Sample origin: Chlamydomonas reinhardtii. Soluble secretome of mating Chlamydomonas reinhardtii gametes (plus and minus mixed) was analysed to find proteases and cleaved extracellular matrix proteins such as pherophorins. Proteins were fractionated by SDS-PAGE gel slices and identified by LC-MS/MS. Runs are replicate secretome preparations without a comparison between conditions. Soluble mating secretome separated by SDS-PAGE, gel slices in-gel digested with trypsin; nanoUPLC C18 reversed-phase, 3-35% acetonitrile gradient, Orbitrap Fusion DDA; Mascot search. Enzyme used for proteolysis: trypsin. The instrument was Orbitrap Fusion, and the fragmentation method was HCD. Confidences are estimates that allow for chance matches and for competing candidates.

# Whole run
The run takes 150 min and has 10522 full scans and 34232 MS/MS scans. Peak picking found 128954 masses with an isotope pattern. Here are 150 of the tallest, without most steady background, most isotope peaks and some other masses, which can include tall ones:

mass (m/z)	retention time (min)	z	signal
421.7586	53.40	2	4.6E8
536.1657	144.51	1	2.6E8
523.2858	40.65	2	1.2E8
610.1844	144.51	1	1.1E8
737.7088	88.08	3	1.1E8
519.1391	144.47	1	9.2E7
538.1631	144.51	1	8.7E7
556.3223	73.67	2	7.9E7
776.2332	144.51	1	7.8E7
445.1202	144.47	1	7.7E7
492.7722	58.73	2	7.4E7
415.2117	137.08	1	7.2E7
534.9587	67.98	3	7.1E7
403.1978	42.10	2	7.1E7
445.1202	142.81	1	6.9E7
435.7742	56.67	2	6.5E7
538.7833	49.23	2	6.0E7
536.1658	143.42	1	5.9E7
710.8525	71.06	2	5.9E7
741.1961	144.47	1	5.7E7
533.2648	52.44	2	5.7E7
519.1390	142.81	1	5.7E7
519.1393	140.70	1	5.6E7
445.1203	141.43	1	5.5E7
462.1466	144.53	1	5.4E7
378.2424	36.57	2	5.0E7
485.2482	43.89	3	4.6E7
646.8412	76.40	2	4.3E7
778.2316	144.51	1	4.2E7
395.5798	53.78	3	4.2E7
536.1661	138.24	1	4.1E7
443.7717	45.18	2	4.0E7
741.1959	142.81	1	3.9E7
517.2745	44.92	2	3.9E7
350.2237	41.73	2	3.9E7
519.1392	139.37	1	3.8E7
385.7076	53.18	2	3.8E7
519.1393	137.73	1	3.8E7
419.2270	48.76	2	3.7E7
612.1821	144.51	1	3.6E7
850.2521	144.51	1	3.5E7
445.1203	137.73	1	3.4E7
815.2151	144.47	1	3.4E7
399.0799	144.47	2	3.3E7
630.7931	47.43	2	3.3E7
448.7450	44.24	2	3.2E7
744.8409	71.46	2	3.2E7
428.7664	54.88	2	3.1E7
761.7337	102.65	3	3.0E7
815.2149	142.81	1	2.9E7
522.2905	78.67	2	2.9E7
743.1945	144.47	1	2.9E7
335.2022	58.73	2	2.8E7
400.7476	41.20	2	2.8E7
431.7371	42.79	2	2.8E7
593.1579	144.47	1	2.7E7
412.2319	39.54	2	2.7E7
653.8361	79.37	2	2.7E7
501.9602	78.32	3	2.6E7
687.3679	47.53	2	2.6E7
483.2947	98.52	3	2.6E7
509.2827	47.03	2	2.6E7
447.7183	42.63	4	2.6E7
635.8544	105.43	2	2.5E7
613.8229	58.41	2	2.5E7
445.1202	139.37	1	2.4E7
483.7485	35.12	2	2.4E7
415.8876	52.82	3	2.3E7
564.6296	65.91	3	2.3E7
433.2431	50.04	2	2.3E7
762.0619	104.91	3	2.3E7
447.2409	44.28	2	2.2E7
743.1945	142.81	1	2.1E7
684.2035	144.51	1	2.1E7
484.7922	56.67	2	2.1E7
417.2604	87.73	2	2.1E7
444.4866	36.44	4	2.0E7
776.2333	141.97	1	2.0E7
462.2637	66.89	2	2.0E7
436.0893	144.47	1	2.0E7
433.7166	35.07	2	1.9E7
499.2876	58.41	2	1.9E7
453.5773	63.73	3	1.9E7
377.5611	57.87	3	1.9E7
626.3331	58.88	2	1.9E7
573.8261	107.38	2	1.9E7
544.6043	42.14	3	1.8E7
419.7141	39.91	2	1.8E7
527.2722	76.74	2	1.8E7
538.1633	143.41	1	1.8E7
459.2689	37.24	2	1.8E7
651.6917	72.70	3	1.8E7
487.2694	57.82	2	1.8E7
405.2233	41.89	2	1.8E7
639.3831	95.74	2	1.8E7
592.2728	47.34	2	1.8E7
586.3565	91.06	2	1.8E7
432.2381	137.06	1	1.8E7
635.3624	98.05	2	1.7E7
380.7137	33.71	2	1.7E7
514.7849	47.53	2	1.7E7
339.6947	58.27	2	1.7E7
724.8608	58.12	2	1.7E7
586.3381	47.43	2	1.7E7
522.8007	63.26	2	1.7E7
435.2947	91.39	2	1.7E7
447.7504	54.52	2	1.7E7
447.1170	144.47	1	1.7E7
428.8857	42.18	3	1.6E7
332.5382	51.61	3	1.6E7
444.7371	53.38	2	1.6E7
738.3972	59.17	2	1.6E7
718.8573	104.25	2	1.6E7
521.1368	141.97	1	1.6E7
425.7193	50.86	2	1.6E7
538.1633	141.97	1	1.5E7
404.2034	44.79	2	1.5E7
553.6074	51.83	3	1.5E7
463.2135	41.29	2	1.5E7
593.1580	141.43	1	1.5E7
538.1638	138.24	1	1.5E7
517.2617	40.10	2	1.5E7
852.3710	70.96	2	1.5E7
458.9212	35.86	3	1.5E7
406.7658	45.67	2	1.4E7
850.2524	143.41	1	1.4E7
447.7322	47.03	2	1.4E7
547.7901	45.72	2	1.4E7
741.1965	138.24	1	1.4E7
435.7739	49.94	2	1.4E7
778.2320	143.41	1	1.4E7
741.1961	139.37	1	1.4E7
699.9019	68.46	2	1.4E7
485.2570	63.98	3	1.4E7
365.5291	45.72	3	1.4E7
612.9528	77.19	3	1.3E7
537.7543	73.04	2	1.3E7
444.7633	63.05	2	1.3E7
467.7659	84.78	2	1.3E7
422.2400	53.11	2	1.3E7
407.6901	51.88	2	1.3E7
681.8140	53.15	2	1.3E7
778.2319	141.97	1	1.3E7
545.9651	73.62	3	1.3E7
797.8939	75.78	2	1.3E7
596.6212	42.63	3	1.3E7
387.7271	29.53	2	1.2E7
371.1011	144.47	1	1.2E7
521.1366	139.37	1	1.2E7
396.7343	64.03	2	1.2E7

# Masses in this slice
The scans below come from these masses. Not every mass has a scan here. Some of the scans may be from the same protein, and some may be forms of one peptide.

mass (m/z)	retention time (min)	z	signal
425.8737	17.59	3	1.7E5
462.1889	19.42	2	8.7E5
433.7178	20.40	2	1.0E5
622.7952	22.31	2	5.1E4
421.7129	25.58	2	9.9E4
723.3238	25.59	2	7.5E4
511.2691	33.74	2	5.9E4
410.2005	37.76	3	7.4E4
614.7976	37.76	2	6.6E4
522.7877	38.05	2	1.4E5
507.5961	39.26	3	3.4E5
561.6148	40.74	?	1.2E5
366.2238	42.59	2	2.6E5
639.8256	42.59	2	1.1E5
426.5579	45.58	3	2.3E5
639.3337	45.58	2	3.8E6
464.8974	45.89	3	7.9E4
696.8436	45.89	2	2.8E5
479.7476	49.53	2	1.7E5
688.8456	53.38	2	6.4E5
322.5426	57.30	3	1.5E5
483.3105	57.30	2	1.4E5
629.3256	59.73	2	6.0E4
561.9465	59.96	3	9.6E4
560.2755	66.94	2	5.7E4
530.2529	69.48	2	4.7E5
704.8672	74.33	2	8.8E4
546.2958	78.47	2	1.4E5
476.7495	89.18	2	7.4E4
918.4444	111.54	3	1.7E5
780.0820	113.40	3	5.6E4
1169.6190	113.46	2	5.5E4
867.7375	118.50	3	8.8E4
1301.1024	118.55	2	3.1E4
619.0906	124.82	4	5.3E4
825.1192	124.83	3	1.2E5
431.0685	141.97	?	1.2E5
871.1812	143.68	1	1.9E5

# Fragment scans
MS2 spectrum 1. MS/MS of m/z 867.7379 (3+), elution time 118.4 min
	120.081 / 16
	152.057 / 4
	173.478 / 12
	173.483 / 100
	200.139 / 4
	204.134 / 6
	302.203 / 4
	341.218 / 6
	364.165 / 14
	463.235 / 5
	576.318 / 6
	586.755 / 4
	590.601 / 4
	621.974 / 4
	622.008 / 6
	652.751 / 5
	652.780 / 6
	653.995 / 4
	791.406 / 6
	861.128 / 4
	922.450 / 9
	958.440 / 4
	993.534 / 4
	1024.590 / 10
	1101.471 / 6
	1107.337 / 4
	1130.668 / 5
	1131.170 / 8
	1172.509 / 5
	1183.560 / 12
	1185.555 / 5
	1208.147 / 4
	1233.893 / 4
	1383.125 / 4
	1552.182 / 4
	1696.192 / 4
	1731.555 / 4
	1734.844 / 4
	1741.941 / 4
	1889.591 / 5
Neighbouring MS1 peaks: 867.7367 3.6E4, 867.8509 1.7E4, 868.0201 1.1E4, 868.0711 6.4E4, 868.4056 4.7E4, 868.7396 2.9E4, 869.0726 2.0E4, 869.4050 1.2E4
Sequence: EELVDTNGAGDAFVGGFMSQLVC[Carbamidomethyl]GK, probable
From: Adenosine kinase (CHLRE_03g204601v5, A0A2K3DZ72)
Ion assignments: immonium F (120.081), y3 (364.165), y11 (1183.560), y8 (922.450), y2 (204.134), b11 (1101.471), int. QLV (341.218), y7 (791.406), y5 (576.318), y4 (463.235), b12 (1172.509)

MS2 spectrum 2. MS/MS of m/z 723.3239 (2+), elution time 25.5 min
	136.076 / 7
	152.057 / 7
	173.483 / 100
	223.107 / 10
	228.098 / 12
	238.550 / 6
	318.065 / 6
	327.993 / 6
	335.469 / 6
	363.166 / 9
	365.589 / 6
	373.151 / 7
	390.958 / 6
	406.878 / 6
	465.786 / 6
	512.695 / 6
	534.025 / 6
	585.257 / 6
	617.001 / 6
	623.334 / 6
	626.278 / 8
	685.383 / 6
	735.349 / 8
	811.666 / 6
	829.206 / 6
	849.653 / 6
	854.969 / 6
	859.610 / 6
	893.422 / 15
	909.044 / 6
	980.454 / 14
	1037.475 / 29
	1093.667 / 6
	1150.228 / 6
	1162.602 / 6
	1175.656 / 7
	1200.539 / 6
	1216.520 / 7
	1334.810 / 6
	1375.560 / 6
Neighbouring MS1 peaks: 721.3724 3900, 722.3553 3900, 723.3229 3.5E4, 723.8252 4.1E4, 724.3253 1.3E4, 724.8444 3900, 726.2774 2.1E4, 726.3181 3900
Sequence: ASSYGSGTESTGDVK, probable
From: Hypoxanthine phosphoribosyltransferase (CHLRE_17g708100v5, A8IR93)
Ion assignments: y11 (1037.475), y9 (893.422), y10 (980.454), b3-H2O (228.098), y7 (735.349), immonium Y (136.076), y12 (1200.539)

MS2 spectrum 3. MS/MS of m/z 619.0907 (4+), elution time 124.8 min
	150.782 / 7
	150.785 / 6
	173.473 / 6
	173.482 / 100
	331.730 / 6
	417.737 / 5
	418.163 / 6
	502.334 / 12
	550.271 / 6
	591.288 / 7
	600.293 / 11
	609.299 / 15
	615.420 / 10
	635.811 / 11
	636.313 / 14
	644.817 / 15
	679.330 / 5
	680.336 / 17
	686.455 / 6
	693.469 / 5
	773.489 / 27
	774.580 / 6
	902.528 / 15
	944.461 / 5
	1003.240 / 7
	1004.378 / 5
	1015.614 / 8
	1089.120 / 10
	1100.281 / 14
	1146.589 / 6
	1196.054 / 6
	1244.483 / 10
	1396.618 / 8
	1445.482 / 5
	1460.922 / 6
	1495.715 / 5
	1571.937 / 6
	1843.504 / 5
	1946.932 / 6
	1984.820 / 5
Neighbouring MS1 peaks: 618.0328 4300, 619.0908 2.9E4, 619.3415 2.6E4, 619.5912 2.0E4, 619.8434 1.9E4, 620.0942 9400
Sequence: APAPAQHEAAATTAAVIESALTLIR, probable
From: TROVE domain-containing protein (CHLRE_17g725750v5, A0A2K3CQL0)
Ion assignments: y7 (773.489), b15++ (680.336), y8 (902.528), b13++ (609.299), b14++ (644.817), b14-H2O++ M+1 (636.313), y4 (502.334), b14-H2O++ (635.811), b13-H2O++ (600.293), y5 (615.420), y9 (1015.614), y6 (686.455), b10 (944.461)

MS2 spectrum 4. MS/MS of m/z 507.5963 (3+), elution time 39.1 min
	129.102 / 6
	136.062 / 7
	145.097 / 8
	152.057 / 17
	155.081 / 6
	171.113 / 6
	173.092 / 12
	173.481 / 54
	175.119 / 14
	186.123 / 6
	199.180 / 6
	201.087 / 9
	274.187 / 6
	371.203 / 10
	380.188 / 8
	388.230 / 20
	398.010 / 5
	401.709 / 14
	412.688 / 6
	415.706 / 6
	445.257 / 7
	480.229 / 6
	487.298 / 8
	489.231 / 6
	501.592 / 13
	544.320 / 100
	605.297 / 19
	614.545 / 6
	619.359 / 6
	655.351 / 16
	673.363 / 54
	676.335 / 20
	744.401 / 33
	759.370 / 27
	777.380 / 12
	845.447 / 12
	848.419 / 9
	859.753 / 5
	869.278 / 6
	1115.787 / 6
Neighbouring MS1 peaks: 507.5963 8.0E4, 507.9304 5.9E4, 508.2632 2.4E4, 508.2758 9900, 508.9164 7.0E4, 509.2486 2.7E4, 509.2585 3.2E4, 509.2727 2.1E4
Sequence: KM[Oxidation]TEVATAEGVNVR, confident
From: Adenosine kinase (CHLRE_03g204601v5, A0A2K3DZ72)
Ion assignments: y5 (544.320), y6 (673.363), y7 (744.401), b7-H2O (759.370), y3 (388.230), b6 (676.335), b5 (605.297), y6-H2O (655.351), y1 (175.119), parent-H2O+++ (501.592), int. AT (173.092), b7 (777.380), y8 (845.447), y3-NH3 (371.203), b8 (848.419), int. AE (201.087), y4 (487.298), int. AT-CO (145.097), b7-H2O++ (380.188), int. VA (171.113), int. AT-H2O (155.081), y2 (274.187), b9++ (489.231), b9-H2O++ (480.229), b8-H2O++ (415.706)

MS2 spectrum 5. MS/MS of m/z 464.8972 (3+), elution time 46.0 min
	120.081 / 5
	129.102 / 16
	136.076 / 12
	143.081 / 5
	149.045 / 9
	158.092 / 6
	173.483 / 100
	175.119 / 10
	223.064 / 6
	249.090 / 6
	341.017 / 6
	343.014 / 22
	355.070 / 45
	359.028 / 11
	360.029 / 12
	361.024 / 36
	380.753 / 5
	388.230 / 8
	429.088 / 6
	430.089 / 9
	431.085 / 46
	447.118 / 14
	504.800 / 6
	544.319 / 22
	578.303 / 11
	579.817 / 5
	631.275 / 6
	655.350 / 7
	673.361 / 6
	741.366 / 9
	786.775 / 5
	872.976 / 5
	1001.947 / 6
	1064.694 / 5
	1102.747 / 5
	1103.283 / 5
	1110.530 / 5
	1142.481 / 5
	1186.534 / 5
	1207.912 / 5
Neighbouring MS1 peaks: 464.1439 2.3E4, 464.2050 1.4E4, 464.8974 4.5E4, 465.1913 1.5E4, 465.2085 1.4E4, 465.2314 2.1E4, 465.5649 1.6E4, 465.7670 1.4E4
Relative to scan 4, this peptide measures about 128.10 Da lighter. Shared peaks include scan 4's y1, y3, y5 and y6.
Sequence: M[Oxidation]TEVATAEGVNVR, probable
From: Adenosine kinase (CHLRE_03g204601v5, A0A2K3DZ72)
Ion assignments: y5 (544.319), y1 (175.119), y3 (388.230), y6-H2O (655.350), b2 (249.090), b6-H2O (631.275), y6 (673.361), y1-NH3 (158.092)

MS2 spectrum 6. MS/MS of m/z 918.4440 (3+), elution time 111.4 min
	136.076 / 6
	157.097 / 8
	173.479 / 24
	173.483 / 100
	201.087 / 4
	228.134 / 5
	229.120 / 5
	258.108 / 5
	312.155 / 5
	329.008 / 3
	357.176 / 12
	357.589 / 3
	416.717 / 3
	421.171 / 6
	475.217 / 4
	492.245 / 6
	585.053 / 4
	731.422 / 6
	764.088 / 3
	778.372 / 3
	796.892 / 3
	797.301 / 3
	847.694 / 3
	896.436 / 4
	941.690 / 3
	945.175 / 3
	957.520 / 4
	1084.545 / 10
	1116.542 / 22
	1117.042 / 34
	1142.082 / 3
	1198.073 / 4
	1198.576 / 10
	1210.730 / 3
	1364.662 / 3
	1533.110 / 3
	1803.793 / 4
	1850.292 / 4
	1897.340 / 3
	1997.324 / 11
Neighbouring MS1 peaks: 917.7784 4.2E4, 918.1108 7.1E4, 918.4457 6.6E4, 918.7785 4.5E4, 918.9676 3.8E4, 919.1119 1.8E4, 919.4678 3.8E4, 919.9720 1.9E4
Sequence: unassigned

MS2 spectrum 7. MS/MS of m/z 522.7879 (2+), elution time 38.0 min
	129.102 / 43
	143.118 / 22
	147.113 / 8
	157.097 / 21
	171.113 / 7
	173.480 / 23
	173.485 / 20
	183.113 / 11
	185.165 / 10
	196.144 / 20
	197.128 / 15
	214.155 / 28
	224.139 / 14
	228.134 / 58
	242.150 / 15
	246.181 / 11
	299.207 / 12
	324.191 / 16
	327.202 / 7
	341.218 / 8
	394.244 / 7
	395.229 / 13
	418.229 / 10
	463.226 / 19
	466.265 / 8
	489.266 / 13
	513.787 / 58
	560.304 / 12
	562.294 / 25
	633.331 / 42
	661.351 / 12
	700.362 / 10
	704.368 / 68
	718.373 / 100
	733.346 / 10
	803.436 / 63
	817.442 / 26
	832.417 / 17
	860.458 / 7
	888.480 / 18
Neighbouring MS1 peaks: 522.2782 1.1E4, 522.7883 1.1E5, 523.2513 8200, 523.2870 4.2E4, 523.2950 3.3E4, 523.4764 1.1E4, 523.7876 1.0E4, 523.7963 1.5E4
Sequence: GVAVGTAAGDVK, confident
From: Small-subunit processome Utp12 domain-containing protein (CHLRE_12g538500v5, A0A2K3D5C1)
Ion assignments: y8 (718.373), parent-H2O++ (513.787), b3 (228.134), a2 (129.102), y9 (817.442), int. VA-CO (143.118), b2 (157.097), y10 (888.480), y5 (489.266), y7 (661.351), y6 (560.304), a4 (299.207), y2 (246.181), y4 (418.229), y8-H2O (700.362), y1 (147.113), int. VA (171.113), b4 (327.202)
Apparently also in the isolation window: QLVAAVNSSR, charge 2, m/z 522.79; its peaks: b2 (242.150), b3 (341.218), y4 (463.226), y5 (562.294), y6 (633.331), y7 (704.368), y8 (803.436)

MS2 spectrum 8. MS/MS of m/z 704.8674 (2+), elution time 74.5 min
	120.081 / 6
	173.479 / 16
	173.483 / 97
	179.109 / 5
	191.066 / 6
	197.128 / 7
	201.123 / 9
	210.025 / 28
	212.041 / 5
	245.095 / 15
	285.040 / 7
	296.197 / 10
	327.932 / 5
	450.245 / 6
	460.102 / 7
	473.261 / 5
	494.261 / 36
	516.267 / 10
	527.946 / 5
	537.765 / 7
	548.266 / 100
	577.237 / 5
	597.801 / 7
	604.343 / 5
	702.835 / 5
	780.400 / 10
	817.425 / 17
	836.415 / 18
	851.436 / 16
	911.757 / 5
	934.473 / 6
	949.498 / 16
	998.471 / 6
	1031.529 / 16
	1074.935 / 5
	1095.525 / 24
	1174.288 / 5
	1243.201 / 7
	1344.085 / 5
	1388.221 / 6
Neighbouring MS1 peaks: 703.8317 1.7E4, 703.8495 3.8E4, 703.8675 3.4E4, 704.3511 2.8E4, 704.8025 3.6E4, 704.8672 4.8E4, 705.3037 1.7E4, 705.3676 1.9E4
Sequence: LTVPM[Oxidation]ASNALGYR, probable
From: Ysc84 actin-binding domain-containing protein (CHLRE_12g541550v5, A0A2K3D6V3)
Ion assignments: y10++ (548.266), y10 (1095.525), y8 (851.436), y10-CH4SO (1031.529), b3-H2O (296.197), y7 (780.400), y10-CH4SO++ (516.267), y11++ (597.801), b2-H2O (197.128), y9 (998.471), y9-CH4SO (934.473)

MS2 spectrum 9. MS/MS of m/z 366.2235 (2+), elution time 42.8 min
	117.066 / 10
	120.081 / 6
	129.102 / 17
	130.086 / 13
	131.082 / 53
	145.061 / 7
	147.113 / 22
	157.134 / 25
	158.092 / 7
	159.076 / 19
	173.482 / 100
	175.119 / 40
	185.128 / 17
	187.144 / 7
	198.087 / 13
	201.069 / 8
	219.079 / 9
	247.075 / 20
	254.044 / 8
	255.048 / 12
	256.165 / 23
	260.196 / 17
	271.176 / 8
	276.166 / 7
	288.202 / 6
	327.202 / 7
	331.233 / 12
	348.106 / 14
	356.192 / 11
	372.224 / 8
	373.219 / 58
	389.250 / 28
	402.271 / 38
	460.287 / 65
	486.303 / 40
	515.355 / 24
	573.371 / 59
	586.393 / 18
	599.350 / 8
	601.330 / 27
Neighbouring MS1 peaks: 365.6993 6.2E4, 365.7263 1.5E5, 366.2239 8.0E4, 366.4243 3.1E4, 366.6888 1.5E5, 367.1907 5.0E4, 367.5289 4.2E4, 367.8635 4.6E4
Sequence: not identified

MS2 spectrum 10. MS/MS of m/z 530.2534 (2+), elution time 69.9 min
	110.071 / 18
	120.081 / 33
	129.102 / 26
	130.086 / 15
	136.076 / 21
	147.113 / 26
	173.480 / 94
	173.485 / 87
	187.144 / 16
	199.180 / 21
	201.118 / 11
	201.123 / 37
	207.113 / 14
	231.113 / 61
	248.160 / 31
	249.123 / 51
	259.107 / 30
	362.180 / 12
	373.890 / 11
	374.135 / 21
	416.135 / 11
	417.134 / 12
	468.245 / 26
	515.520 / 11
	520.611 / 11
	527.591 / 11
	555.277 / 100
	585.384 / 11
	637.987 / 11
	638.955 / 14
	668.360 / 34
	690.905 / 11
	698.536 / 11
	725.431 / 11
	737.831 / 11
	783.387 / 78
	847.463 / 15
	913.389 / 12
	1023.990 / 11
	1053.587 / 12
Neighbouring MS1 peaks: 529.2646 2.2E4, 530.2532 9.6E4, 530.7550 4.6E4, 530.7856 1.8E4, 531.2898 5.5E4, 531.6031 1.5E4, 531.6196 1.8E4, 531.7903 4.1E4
Sequence: EFDLSGYTK, confident
From: Ysc84 actin-binding domain-containing protein (CHLRE_12g541550v5, A0A2K3D6V3)
Ion assignments: y5 (555.277), y7 (783.387), a2 (249.123), int. LS (201.123), y6 (668.360), immonium F (120.081), y2 (248.160), b2-H2O (259.107), y1 (147.113), y4 (468.245), y1-H2O (129.102), b3-H2O (374.135), immonium Y (136.076), y1-NH3 (130.086), b8 (913.389)

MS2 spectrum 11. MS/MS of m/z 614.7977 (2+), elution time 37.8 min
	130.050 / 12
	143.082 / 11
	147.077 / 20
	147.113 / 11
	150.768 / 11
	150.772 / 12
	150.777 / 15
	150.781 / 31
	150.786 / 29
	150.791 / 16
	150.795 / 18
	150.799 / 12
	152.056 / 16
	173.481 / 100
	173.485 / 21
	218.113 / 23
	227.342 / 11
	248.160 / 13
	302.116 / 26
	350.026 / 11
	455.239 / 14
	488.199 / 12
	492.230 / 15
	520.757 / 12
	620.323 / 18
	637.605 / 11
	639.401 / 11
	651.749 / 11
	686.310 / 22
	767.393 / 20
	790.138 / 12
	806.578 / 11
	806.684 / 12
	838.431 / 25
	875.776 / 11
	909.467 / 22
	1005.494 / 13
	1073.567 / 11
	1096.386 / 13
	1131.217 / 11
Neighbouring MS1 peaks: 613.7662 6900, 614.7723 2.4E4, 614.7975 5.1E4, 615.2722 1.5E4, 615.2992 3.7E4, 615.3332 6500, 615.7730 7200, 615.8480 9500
Sequence: STMAAFKDETK, confident
From: Ysc84 actin-binding domain-containing protein (CHLRE_12g541550v5, A0A2K3D6V3)
Ion assignments: b3-H2O (302.116), y7 (838.431), y8 (909.467), y6 (767.393), y5 (620.323), y4 (492.230), y8++ (455.239), y2 (248.160), y9++ (520.757), y1 (147.113)

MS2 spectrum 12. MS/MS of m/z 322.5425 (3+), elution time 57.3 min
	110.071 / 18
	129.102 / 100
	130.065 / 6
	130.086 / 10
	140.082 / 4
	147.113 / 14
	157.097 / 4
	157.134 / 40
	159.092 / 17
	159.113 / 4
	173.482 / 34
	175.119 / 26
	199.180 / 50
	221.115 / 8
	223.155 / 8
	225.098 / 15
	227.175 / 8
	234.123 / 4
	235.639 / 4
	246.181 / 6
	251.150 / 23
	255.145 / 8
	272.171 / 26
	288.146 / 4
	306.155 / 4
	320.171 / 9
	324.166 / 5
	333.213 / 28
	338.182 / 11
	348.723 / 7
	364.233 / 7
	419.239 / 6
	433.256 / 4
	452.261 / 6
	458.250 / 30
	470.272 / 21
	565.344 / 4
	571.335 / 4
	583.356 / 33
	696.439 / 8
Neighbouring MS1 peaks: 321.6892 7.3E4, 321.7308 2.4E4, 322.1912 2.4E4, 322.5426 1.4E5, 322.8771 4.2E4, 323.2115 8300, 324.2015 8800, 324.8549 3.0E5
Sequence: GVLILHSVK, confident
From: Ysc84 actin-binding domain-containing protein (CHLRE_12g541550v5, A0A2K3D6V3)
Ion assignments: a2 (129.102), int. LI-CO (199.180), y5 (583.356), y3 (333.213), int. LH (251.150), y4 (470.272), immonium H (110.071), int. HS (225.098), y1 (147.113), int. LHS (338.182), y1-NH3 (130.086), int. LHS-H2O (320.171), y6 (696.439), int. LH-CO (223.155), int. LI (227.175), int. ILH (364.233), y6++ (348.723), y4-H2O (452.261), y2 (246.181), int. HSV (324.166), y4++ (235.639), b2 (157.097), y5-H2O (565.344), int. HSV-H2O (306.155)

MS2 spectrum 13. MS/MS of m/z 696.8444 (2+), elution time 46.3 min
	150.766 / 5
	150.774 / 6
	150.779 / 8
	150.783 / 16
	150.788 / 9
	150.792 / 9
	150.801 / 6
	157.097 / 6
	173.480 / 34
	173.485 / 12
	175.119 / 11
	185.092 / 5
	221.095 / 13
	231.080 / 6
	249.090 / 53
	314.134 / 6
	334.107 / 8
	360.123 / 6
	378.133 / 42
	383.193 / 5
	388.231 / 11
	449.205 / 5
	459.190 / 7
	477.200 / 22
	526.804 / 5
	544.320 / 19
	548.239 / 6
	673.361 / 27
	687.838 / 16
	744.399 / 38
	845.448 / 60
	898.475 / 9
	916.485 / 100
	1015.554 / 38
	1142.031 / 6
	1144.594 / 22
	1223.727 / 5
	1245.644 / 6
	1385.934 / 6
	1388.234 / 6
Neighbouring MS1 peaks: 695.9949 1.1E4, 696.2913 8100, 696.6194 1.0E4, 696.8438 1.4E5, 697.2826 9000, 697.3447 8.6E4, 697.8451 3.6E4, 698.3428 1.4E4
The same neutral mass as scan 5, in a different charge state and at about the same time. Shared peaks include scan 5's b2, y1, y3, y5 and y6.
Sequence: M[Oxidation]TEVATAEGVNVR, confident
From: Adenosine kinase (CHLRE_03g204601v5, A0A2K3DZ72)
Ion assignments: y9 (916.485), y8 (845.448), b2 (249.090), b3 (378.133), y10 (1015.554), y7 (744.399), y6 (673.361), y11 (1144.594), b4 (477.200), y5 (544.320), parent-H2O++ (687.838), a2 (221.095), y3 (388.231), y1 (175.119), y9-H2O (898.475), b4-H2O (459.190), b2-H2O (231.080), b3-H2O (360.123), b5 (548.239), y12 (1245.644), int. GV (157.097), b3-CH4SO (314.134), b2-CH4SO (185.092), a4 (449.205)

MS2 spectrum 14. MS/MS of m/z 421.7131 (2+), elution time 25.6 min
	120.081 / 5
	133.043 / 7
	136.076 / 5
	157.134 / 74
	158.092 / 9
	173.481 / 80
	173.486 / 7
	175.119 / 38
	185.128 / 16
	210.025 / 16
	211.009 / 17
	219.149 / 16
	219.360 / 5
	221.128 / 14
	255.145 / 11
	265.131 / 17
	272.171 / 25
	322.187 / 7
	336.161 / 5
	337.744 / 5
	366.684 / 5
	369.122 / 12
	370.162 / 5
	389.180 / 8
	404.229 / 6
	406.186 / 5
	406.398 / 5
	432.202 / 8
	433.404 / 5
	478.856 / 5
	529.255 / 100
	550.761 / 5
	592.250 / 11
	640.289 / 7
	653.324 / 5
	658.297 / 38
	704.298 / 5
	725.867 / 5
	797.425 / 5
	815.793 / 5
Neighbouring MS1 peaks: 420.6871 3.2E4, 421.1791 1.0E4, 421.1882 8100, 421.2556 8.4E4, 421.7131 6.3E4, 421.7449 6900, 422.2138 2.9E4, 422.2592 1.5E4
Sequence: AIEPC[Carbamidomethyl]PR, confident
From: Hypoxanthine phosphoribosyltransferase (CHLRE_17g708100v5, A8IR93)
Ion assignments: y4 (529.255), a2 (157.134), y5 (658.297), y1 (175.119), y2 (272.171), y4++ (265.131), b2 (185.128), y2-NH3 (255.145), y1-NH3 (158.092), y3 (432.202), immonium C(cam) (133.043), y5-H2O (640.289)

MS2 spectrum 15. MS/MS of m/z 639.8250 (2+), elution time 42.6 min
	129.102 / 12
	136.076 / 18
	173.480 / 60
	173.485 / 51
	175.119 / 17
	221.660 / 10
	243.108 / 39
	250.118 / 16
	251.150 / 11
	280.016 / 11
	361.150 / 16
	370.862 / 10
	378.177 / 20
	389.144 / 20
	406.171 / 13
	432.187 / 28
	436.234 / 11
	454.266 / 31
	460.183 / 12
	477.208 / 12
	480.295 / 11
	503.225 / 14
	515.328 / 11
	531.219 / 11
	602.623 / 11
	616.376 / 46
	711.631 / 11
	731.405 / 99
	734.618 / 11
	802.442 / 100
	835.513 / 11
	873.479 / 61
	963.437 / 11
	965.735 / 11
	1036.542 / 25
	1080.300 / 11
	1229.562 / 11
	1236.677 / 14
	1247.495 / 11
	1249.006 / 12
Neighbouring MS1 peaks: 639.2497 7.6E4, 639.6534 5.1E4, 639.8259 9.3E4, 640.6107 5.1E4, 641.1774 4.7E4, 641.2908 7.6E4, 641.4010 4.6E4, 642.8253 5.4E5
Sequence: AGNYAAN[Deamidated]TVIQR, confident
From: Adenosine kinase (CHLRE_03g204601v5, A0A2K3DZ72)
Ion assignments: y7 (802.442), y6 (731.405), y8 (873.479), y5 (616.376), b3 (243.108), y9 (1036.542), b4-NH3 (389.144), a4 (378.177), immonium Y (136.076), y1 (175.119), b4 (406.171), b5-NH3 (460.183), b5 (477.208), y4 (515.328), b6-NH3 (531.219)

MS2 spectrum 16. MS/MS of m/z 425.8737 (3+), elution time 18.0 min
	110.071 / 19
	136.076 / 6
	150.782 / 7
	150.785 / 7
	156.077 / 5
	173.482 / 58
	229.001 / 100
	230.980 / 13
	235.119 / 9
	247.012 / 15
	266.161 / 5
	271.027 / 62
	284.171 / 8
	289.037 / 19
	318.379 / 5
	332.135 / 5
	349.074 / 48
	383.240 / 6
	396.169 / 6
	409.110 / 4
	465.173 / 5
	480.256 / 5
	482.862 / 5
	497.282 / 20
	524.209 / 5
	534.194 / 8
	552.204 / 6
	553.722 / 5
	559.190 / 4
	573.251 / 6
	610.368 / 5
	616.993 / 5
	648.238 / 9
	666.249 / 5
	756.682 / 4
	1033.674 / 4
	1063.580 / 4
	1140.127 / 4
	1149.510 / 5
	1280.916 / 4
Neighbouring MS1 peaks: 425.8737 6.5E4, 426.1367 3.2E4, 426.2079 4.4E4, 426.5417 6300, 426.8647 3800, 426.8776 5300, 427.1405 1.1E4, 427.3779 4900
Sequence: HPDDSNINVHK, confident
From: Ysc84 actin-binding domain-containing protein (CHLRE_12g541550v5, A0A2K3D6V3)
Ion assignments: y4 (497.282), immonium H (110.071), b6-H2O (648.238), b2 (235.119), y2 (284.171), b5-H2O (534.194), b5 (552.204), y3 (383.240), b6 (666.249), a5 (524.209), y5 (610.368), b3-H2O (332.135), y4-NH3 (480.256), y2-H2O (266.161), b4 (465.173)

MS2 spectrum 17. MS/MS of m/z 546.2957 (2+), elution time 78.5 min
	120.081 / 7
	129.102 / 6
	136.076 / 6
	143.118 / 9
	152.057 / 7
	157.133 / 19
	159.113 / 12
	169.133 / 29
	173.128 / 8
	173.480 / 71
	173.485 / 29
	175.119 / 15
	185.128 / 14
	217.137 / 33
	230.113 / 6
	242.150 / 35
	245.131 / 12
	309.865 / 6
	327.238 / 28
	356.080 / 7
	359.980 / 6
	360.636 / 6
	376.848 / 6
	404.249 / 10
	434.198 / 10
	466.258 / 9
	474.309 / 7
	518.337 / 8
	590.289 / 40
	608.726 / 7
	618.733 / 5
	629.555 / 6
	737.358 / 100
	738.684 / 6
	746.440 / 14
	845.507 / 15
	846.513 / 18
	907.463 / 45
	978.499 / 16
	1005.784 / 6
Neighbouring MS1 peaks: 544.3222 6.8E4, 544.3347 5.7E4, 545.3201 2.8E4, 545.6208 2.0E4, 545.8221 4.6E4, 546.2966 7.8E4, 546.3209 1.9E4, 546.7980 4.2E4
Sequence: LAGIFGVSGDR, confident
From: Kinesin-like protein KLP1 (KLP1, P46870)
Ion assignments: y7 (737.358), y9 (907.463), y6 (590.289), b3 (242.150), a2 (157.133), y10 (978.499), y1 (175.119), b2 (185.128), y4 (434.198), immonium F (120.081)

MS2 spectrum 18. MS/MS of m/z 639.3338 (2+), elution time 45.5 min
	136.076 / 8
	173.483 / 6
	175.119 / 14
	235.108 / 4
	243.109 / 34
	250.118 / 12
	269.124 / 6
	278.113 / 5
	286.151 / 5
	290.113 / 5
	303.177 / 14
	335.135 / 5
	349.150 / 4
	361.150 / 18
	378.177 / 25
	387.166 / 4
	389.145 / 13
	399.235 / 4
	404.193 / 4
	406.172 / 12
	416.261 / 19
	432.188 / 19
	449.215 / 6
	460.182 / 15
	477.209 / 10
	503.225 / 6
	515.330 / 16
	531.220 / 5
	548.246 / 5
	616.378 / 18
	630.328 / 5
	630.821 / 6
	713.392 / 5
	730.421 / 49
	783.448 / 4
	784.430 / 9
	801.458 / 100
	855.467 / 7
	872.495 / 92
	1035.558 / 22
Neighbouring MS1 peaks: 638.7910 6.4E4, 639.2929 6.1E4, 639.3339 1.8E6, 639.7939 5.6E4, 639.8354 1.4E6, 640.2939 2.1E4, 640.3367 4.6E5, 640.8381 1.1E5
Compared with scan 15, the neutral mass is about 0.98 Da lighter. Recurring here: that scan's b3, b4, b5, y1, y4 and y5. Moved by the same mass: that scan's y6 to 730.421, y7 to 801.458, y8 to 872.495, y9 to 1035.558.
Sequence: AGNYAANTVIQR, confident
From: Adenosine kinase (CHLRE_03g204601v5, A0A2K3DZ72)
Ion assignments: y7 (801.458), y8 (872.495), y6 (730.421), b3 (243.109), a4 (378.177), y9 (1035.558), y3 (416.261), y5 (616.378), y4 (515.330), b5-NH3 (460.182), y1 (175.119), y2 (303.177), b4-NH3 (389.145), b4 (406.172), int. NY-CO (250.118), b5 (477.209), y7-NH3 (784.430), immonium Y (136.076), y8-NH3 (855.467), parent-NH3++ (630.821), a5 (449.215), int. NY (278.113), b6-NH3 (531.220), int. GNY (335.135), y6-NH3 (713.392), parent-H2O++ (630.328), b6 (548.246), y2-NH3 (286.151), int. YA (235.108), y7-H2O (783.448), int. NYA (349.150), y3-NH3 (399.235)

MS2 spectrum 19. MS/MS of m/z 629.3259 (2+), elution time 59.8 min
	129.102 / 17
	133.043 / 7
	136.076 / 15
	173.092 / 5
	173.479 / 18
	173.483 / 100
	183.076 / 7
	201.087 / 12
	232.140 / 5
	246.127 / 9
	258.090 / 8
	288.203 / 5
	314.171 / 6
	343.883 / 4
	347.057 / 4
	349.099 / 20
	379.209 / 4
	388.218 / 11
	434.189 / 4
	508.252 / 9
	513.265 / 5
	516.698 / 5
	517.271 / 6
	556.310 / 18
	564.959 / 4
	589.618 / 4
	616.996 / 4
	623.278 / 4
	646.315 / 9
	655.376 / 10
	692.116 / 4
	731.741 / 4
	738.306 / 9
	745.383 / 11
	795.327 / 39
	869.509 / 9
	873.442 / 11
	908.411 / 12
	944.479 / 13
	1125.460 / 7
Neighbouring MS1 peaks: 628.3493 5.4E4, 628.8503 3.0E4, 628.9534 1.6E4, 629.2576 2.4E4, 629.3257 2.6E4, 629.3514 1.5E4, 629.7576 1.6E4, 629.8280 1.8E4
Sequence: EAIAQVEDNIR, confident
From: Uncharacterized protein (CHLRE_17g721250v5, A0A2K3CQB1)
Ion assignments: y8 (944.479), b2 (201.087), y7 (873.442), y6 (745.383), y5 (646.315), b2-H2O (183.076), y4 (517.271), b3 (314.171), b5 (513.265), y2 (288.203), a2 (173.092)

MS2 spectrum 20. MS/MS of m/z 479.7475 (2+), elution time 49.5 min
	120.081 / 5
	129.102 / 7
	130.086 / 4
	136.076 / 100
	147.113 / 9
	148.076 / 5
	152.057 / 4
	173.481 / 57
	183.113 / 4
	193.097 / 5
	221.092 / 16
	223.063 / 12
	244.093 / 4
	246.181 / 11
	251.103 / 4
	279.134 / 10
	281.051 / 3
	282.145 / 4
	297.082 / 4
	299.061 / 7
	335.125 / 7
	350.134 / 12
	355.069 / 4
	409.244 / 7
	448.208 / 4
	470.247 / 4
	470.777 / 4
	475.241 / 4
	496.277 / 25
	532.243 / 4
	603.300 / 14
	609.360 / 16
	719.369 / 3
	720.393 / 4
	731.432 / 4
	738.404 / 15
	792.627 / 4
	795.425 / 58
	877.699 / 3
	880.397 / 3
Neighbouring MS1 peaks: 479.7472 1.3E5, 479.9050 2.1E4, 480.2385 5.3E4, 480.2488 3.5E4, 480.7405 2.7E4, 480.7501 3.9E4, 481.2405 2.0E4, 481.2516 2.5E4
Sequence: YGEISYVK, confident
From: RRM domain-containing protein (CHLRE_16g652900v5, A0A2K3CSY9)
Ion assignments: immonium Y (136.076), y7 (795.425), y4 (496.277), b2 (221.092), y5 (609.360), y6 (738.404), b3 (350.134), y2 (246.181), y1 (147.113), y1-H2O (129.102), y3 (409.244), a2 (193.097), y1-NH3 (130.086), int. SY (251.103), b5-H2O (532.243), y6-H2O (720.393)

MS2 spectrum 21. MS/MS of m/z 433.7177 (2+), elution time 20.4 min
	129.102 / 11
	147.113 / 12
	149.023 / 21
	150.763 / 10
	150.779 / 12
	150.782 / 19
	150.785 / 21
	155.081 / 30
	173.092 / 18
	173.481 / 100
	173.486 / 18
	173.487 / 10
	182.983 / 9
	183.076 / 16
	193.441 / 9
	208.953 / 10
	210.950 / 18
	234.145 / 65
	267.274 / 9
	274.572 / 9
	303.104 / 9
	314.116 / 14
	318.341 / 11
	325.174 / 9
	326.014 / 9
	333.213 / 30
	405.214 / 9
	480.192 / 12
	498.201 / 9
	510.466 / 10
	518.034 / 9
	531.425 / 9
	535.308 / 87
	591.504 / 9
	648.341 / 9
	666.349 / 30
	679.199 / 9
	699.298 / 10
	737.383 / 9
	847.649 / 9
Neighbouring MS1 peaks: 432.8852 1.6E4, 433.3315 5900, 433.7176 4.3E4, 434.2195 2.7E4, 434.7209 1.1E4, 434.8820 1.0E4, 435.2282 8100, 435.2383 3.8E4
Sequence: EAMTTVSK, confident
From: Ysc84 actin-binding domain-containing protein (CHLRE_12g541550v5, A0A2K3D6V3)
Ion assignments: y5 (535.308), y2 (234.145), y3 (333.213), y6 (666.349), a2 (173.092), b2-H2O (183.076), b3-H2O (314.116), y1 (147.113), y1-H2O (129.102), y7 (737.383), y6-H2O (648.341)

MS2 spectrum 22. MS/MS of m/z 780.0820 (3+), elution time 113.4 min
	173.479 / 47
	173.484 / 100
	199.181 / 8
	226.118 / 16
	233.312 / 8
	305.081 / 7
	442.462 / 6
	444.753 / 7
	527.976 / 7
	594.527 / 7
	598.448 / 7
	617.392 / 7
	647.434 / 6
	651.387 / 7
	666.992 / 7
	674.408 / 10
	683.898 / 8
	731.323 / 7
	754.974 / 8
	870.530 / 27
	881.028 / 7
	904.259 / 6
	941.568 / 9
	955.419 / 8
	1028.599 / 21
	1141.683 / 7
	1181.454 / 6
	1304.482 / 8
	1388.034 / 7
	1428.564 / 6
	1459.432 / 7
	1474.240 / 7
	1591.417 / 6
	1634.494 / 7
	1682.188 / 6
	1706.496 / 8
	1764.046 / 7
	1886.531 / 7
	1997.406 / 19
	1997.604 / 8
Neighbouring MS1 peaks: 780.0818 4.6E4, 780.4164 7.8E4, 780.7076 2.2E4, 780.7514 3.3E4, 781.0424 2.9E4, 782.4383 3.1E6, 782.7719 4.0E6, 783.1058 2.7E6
Sequence: ILGWNDDGTPQLSAPVVVELSK, probable
From: Ysc84 actin-binding domain-containing protein (CHLRE_12g541550v5, A0A2K3D6V3)
Ion assignments: y8 (870.530), y10 (1028.599), y6 (674.408), y9 (941.568), y13++ (683.898), b9-NH3 (955.419), a2 (199.181), y11 (1141.683)

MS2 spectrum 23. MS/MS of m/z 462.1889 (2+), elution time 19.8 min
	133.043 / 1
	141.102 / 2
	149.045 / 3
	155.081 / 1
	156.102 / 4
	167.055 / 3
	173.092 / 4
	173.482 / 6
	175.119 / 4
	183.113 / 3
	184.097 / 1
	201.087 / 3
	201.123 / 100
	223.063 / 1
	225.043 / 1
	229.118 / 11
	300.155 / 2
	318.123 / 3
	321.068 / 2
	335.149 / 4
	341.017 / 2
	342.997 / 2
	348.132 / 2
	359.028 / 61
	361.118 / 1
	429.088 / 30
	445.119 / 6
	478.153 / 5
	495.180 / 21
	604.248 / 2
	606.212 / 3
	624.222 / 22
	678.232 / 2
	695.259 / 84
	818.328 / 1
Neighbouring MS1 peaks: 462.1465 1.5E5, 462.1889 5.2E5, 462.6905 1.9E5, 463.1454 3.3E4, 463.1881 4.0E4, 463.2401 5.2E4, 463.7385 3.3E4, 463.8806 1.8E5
Sequence: DIAEC[Carbamidomethyl]C[Carbamidomethyl]R, confident
From: Adenosine kinase (CHLRE_03g204601v5, A0A2K3DZ72)
Ion assignments: a2 (201.123), y5 (695.259), y4 (624.222), y3 (495.180), b2 (229.118), y3-NH3 (478.153), int. AE-CO (173.092), y1 (175.119), y2 (335.149), y2-NH3 (318.123), y4-H2O (606.212), int. AE (201.087), y5-NH3 (678.232), y5++ (348.132), b3 (300.155), int. C[Carbamidomethyl]C[Carbamidomethyl] (321.068), int. AEC[Carbamidomethyl] (361.118), immonium C(cam) (133.043)

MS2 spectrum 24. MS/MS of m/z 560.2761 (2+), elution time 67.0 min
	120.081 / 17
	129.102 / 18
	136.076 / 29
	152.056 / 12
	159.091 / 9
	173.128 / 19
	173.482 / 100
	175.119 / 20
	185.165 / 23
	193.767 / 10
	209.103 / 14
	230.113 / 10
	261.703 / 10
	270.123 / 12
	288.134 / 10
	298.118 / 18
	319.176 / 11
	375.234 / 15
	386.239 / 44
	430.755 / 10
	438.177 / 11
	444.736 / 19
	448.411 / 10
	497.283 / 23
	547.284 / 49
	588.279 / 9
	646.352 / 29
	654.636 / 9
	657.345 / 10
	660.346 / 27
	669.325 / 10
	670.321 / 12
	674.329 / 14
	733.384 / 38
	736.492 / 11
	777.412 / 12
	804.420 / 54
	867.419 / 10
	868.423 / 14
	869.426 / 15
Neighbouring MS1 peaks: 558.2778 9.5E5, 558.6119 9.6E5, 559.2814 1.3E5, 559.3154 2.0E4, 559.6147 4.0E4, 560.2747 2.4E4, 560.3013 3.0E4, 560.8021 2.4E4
Sequence: EWASVGDSLR, confident
From: Uncharacterized protein (CHLRE_10g447900v5, A0A2K3DAZ0)
Ion assignments: y8 (804.420), y5 (547.284), y7 (733.384), y6 (646.352), y1 (175.119), b2-H2O (298.118), y3 (375.234), a2 (288.134), immonium W (159.091)

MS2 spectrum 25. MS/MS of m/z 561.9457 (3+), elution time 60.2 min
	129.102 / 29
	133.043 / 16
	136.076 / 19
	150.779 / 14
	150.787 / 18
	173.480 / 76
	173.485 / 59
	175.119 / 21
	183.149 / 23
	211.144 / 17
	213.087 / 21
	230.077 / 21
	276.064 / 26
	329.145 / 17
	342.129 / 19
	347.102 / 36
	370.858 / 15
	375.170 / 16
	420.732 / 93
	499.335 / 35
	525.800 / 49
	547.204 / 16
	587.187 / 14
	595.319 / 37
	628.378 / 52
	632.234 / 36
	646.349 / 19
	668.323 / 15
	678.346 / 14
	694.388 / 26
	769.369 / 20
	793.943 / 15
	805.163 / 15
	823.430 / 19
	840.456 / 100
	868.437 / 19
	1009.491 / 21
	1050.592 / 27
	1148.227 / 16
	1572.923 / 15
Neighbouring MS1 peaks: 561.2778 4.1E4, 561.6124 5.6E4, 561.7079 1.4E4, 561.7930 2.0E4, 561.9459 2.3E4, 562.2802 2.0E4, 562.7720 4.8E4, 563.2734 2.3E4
Sequence: NDVGALVM[Oxidation]VTGGHNAGR, probable
From: 40S ribosomal protein S4 (CHLRE_06g308250v5, A8IMP6)
Ion assignments: b2 (230.077), y1 (175.119), y8 (769.369), y14-CH4SO++ (646.349), y9 (868.437), b3 (329.145), y7 (668.323), y14++ (678.346)
Apparently also in the isolation window: C[Carbamidomethyl]DAEGVPLPDEPVKR, charge 3, m/z 561.28; its peaks: b2 (276.064), b3 (347.102), y4 (499.335), y5 (628.378), b6 (632.234), y7 (840.456), y9 (1050.592)

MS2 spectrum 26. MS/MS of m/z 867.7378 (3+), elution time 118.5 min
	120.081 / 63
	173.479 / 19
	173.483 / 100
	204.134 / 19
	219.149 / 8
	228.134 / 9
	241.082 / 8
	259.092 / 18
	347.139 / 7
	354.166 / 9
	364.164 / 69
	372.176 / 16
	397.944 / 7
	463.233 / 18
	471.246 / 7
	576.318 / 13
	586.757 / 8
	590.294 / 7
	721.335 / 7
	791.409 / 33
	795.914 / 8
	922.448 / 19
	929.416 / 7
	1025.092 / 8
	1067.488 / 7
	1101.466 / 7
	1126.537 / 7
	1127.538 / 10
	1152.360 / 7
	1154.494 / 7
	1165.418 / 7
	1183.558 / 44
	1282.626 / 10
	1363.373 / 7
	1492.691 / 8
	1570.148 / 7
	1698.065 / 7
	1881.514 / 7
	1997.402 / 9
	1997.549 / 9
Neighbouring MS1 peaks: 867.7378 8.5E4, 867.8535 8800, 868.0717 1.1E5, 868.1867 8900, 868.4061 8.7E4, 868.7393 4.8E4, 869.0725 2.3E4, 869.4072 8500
The same precursor as scan 1 and at about the same time. The peaks in common include scan 1's b11, y2, y3, y4, y5, y7, y8 and y11.
Sequence: EELVDTNGAGDAFVGGFMSQLVC[Carbamidomethyl]GK, confident
From: Adenosine kinase (CHLRE_03g204601v5, A0A2K3DZ72)
Ion assignments: y3 (364.164), immonium F (120.081), y11 (1183.558), y7 (791.409), y2 (204.134), y8 (922.448), y4 (463.233), b2 (259.092), b3 (372.176), y5 (576.318), y10 M+1 (1127.538), y12 (1282.626), b3-H2O (354.166), b2-H2O (241.082), y10 (1126.537), y3-NH3 (347.139), b9 (929.416), b4 (471.246), b11 (1101.466), b12-H2O (1154.494)

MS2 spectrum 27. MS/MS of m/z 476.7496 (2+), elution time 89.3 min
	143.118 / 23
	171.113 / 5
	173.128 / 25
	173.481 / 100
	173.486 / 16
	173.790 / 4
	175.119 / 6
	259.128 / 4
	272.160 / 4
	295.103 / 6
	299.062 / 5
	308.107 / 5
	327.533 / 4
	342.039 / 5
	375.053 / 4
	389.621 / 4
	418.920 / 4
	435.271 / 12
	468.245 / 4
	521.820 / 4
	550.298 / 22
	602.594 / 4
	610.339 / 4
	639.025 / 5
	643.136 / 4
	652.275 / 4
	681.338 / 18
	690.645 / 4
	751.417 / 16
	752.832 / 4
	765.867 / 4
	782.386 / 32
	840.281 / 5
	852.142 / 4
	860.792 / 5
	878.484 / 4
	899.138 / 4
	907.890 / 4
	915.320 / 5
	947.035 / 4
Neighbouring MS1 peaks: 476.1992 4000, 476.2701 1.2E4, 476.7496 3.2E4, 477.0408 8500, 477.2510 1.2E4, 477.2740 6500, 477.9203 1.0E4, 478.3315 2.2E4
Sequence: GLTMDFIR, confident
From: Hypoxanthine phosphoribosyltransferase (CHLRE_17g708100v5, A8IR93)
Ion assignments: y6 (782.386), a2 (143.118), y4 (550.298), y5 (681.338), y3 (435.271), y1 (175.119), b2 (171.113), b3 (272.160)

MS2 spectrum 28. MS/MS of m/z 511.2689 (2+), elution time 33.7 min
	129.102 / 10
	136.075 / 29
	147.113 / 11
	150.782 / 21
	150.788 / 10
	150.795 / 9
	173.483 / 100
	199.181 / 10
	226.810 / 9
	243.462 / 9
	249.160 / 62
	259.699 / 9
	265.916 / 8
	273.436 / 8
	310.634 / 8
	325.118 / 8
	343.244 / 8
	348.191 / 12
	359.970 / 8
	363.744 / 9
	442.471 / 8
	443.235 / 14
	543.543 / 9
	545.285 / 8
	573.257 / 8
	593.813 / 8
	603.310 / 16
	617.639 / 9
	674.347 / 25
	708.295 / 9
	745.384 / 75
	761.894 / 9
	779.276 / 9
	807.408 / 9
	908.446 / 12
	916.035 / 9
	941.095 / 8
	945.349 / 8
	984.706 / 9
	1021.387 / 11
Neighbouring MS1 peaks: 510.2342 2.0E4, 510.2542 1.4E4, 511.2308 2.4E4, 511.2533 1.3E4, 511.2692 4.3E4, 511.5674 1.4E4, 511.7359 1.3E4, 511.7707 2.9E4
Sequence: LYAADGNAVK, confident
From: Uncharacterized protein (CHLRE_17g721250v5, A0A2K3CQB1)
Ion assignments: y8 (745.384), a2 (249.160), immonium Y (136.075), y7 (674.347), y6 (603.310), y9 (908.446), b3 (348.191), y1 (147.113), y1-H2O (129.102)

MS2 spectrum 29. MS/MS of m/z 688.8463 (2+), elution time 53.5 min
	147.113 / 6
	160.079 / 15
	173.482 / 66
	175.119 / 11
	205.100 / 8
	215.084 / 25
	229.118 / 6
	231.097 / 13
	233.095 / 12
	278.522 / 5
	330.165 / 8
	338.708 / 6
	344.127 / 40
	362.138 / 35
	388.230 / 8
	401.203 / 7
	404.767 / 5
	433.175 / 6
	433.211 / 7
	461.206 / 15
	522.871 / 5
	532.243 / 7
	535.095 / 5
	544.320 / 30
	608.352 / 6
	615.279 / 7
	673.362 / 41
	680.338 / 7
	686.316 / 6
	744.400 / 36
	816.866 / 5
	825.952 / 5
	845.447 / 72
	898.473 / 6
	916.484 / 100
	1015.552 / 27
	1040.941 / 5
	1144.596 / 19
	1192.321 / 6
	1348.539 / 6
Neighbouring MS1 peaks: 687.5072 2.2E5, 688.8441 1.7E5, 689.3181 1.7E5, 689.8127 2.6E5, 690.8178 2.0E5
Relative to scan 5, this peptide measures about 15.99 Da lighter. Recurring here: scan 5's y1, y3, y5 and y6. Shifted by that mass: that scan's b2 to 233.095.
Sequence: MTEVATAEGVNVR, confident
From: Adenosine kinase (CHLRE_03g204601v5, A0A2K3DZ72)
Ion assignments: y9 (916.484), y8 (845.447), y6 (673.362), b3-H2O (344.127), y7 (744.400), b3 (362.138), y5 (544.320), y10 (1015.552), b2-H2O (215.084), y11 (1144.596), b4 (461.206), int. TE (231.097), b2 (233.095), y1 (175.119), a2 (205.100), int. TEV (330.165), y3 (388.230), int. TEVA (401.203), a4 (433.211), b5 (532.243), b6-H2O (615.279), parent-NH3++ (680.338), int. EV (229.118), y9-H2O (898.473), b7-H2O (686.316)

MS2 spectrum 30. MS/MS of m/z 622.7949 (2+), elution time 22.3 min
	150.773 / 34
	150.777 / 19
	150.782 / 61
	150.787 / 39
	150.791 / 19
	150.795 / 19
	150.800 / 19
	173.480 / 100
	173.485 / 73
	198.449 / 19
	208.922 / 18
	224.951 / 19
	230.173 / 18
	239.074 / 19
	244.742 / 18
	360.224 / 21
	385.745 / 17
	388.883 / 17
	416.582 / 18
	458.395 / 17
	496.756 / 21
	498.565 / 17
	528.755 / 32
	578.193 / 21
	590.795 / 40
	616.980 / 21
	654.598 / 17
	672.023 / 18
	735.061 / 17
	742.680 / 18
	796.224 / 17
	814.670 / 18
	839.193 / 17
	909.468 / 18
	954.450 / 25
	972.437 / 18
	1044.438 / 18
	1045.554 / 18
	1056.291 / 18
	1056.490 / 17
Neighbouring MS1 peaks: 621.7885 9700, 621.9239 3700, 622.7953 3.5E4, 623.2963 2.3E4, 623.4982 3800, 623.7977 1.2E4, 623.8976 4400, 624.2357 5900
Sequence: STM[Oxidation]AAFKDETK, possible
From: Ysc84 actin-binding domain-containing protein (CHLRE_12g541550v5, A0A2K3D6V3), if the peptide is right
Ion assignments: parent-CH4SO++ (590.795), y9++ (528.755), y9-CH4SO++ (496.756), y8 (909.468), y9 (1056.490)

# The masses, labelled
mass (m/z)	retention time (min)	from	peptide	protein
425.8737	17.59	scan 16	HPDDSNINVHK	Ysc84 actin-binding domain-containing protein (A0A2K3D6V3)
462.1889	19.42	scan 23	DIAEC[Carbamidomethyl]C[Carbamidomethyl]R	Adenosine kinase (A0A2K3DZ72)
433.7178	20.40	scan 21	EAMTTVSK	Ysc84 actin-binding domain-containing protein (A0A2K3D6V3)
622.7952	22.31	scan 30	STM[Oxidation]AAFKDETK (uncertain)	Ysc84 actin-binding domain-containing protein (A0A2K3D6V3), if the peptide is right
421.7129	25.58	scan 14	AIEPC[Carbamidomethyl]PR	Hypoxanthine phosphoribosyltransferase (A8IR93)
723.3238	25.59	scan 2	ASSYGSGTESTGDVK	Hypoxanthine phosphoribosyltransferase (A8IR93)
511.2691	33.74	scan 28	LYAADGNAVK	Uncharacterized protein (A0A2K3CQB1)
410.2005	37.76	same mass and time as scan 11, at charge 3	STMAAFKDETK	Ysc84 actin-binding domain-containing protein (A0A2K3D6V3)
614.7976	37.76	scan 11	STMAAFKDETK	Ysc84 actin-binding domain-containing protein (A0A2K3D6V3)
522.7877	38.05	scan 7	GVAVGTAAGDVK	Small-subunit processome Utp12 domain-containing protein (A0A2K3D5C1)
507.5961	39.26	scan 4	KM[Oxidation]TEVATAEGVNVR	Adenosine kinase (A0A2K3DZ72)
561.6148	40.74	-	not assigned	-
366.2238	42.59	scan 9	not assigned	-
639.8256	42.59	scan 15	AGNYAAN[Deamidated]TVIQR	Adenosine kinase (A0A2K3DZ72)
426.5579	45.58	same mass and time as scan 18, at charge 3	AGNYAANTVIQR	Adenosine kinase (A0A2K3DZ72)
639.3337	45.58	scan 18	AGNYAANTVIQR	Adenosine kinase (A0A2K3DZ72)
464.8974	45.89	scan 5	M[Oxidation]TEVATAEGVNVR	Adenosine kinase (A0A2K3DZ72)
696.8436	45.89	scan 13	M[Oxidation]TEVATAEGVNVR	Adenosine kinase (A0A2K3DZ72)
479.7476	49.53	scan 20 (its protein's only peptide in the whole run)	YGEISYVK	RRM domain-containing protein (A0A2K3CSY9) (rests on one peptide)
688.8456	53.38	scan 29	MTEVATAEGVNVR	Adenosine kinase (A0A2K3DZ72)
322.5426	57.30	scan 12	GVLILHSVK	Ysc84 actin-binding domain-containing protein (A0A2K3D6V3)
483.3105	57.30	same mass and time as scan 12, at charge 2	GVLILHSVK	Ysc84 actin-binding domain-containing protein (A0A2K3D6V3)
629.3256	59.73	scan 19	EAIAQVEDNIR	Uncharacterized protein (A0A2K3CQB1)
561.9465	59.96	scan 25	NDVGALVM[Oxidation]VTGGHNAGR	40S ribosomal protein S4 (A8IMP6)
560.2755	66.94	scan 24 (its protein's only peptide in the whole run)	EWASVGDSLR	Uncharacterized protein (A0A2K3DAZ0) (rests on one peptide)
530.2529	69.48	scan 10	EFDLSGYTK	Ysc84 actin-binding domain-containing protein (A0A2K3D6V3)
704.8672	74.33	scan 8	LTVPM[Oxidation]ASNALGYR	Ysc84 actin-binding domain-containing protein (A0A2K3D6V3)
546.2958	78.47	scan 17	LAGIFGVSGDR	KLP1
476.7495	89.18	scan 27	GLTMDFIR	Hypoxanthine phosphoribosyltransferase (A8IR93)
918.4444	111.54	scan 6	not assigned	-
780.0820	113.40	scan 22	ILGWNDDGTPQLSAPVVVELSK	Ysc84 actin-binding domain-containing protein (A0A2K3D6V3)
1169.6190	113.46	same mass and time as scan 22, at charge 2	ILGWNDDGTPQLSAPVVVELSK	Ysc84 actin-binding domain-containing protein (A0A2K3D6V3)
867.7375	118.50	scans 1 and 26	EELVDTNGAGDAFVGGFMSQLVC[Carbamidomethyl]GK	Adenosine kinase (A0A2K3DZ72)
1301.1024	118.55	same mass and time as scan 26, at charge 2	EELVDTNGAGDAFVGGFMSQLVC[Carbamidomethyl]GK	Adenosine kinase (A0A2K3DZ72)
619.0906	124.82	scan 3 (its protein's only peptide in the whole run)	APAPAQHEAAATTAAVIESALTLIR	TROVE domain-containing protein (A0A2K3CQL0) (rests on one peptide)
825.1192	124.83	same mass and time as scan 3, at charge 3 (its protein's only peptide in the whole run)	APAPAQHEAAATTAAVIESALTLIR	TROVE domain-containing protein (A0A2K3CQL0) (rests on one peptide)
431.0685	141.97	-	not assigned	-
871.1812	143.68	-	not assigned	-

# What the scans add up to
- Scans 1, 4, 5, 13, 15, 18, 23, 26 and 29: 5 peptides of Adenosine kinase (CHLRE_03g204601v5, A0A2K3DZ72). These scans cover residues 12-25 and 205-248 of its 262 residues.
- Scans 2, 14 and 27: 3 peptides of Hypoxanthine phosphoribosyltransferase (CHLRE_17g708100v5, A8IR93). These scans cover residues 82-111 of its 228 residues.
- Scans 8, 10, 11, 12, 16, 21 and 22: 7 peptides of Ysc84 actin-binding domain-containing protein (CHLRE_12g541550v5, A0A2K3D6V3). These scans cover residues 10-17, 27-48, 65-86 and 124-154 of its 301 residues. Scan 30 may belong here too.
- Scans 19 and 28: 2 peptides of Uncharacterized protein (CHLRE_17g721250v5, A0A2K3CQB1). These scans cover residues 86-95 and 183-193 of its 443 residues.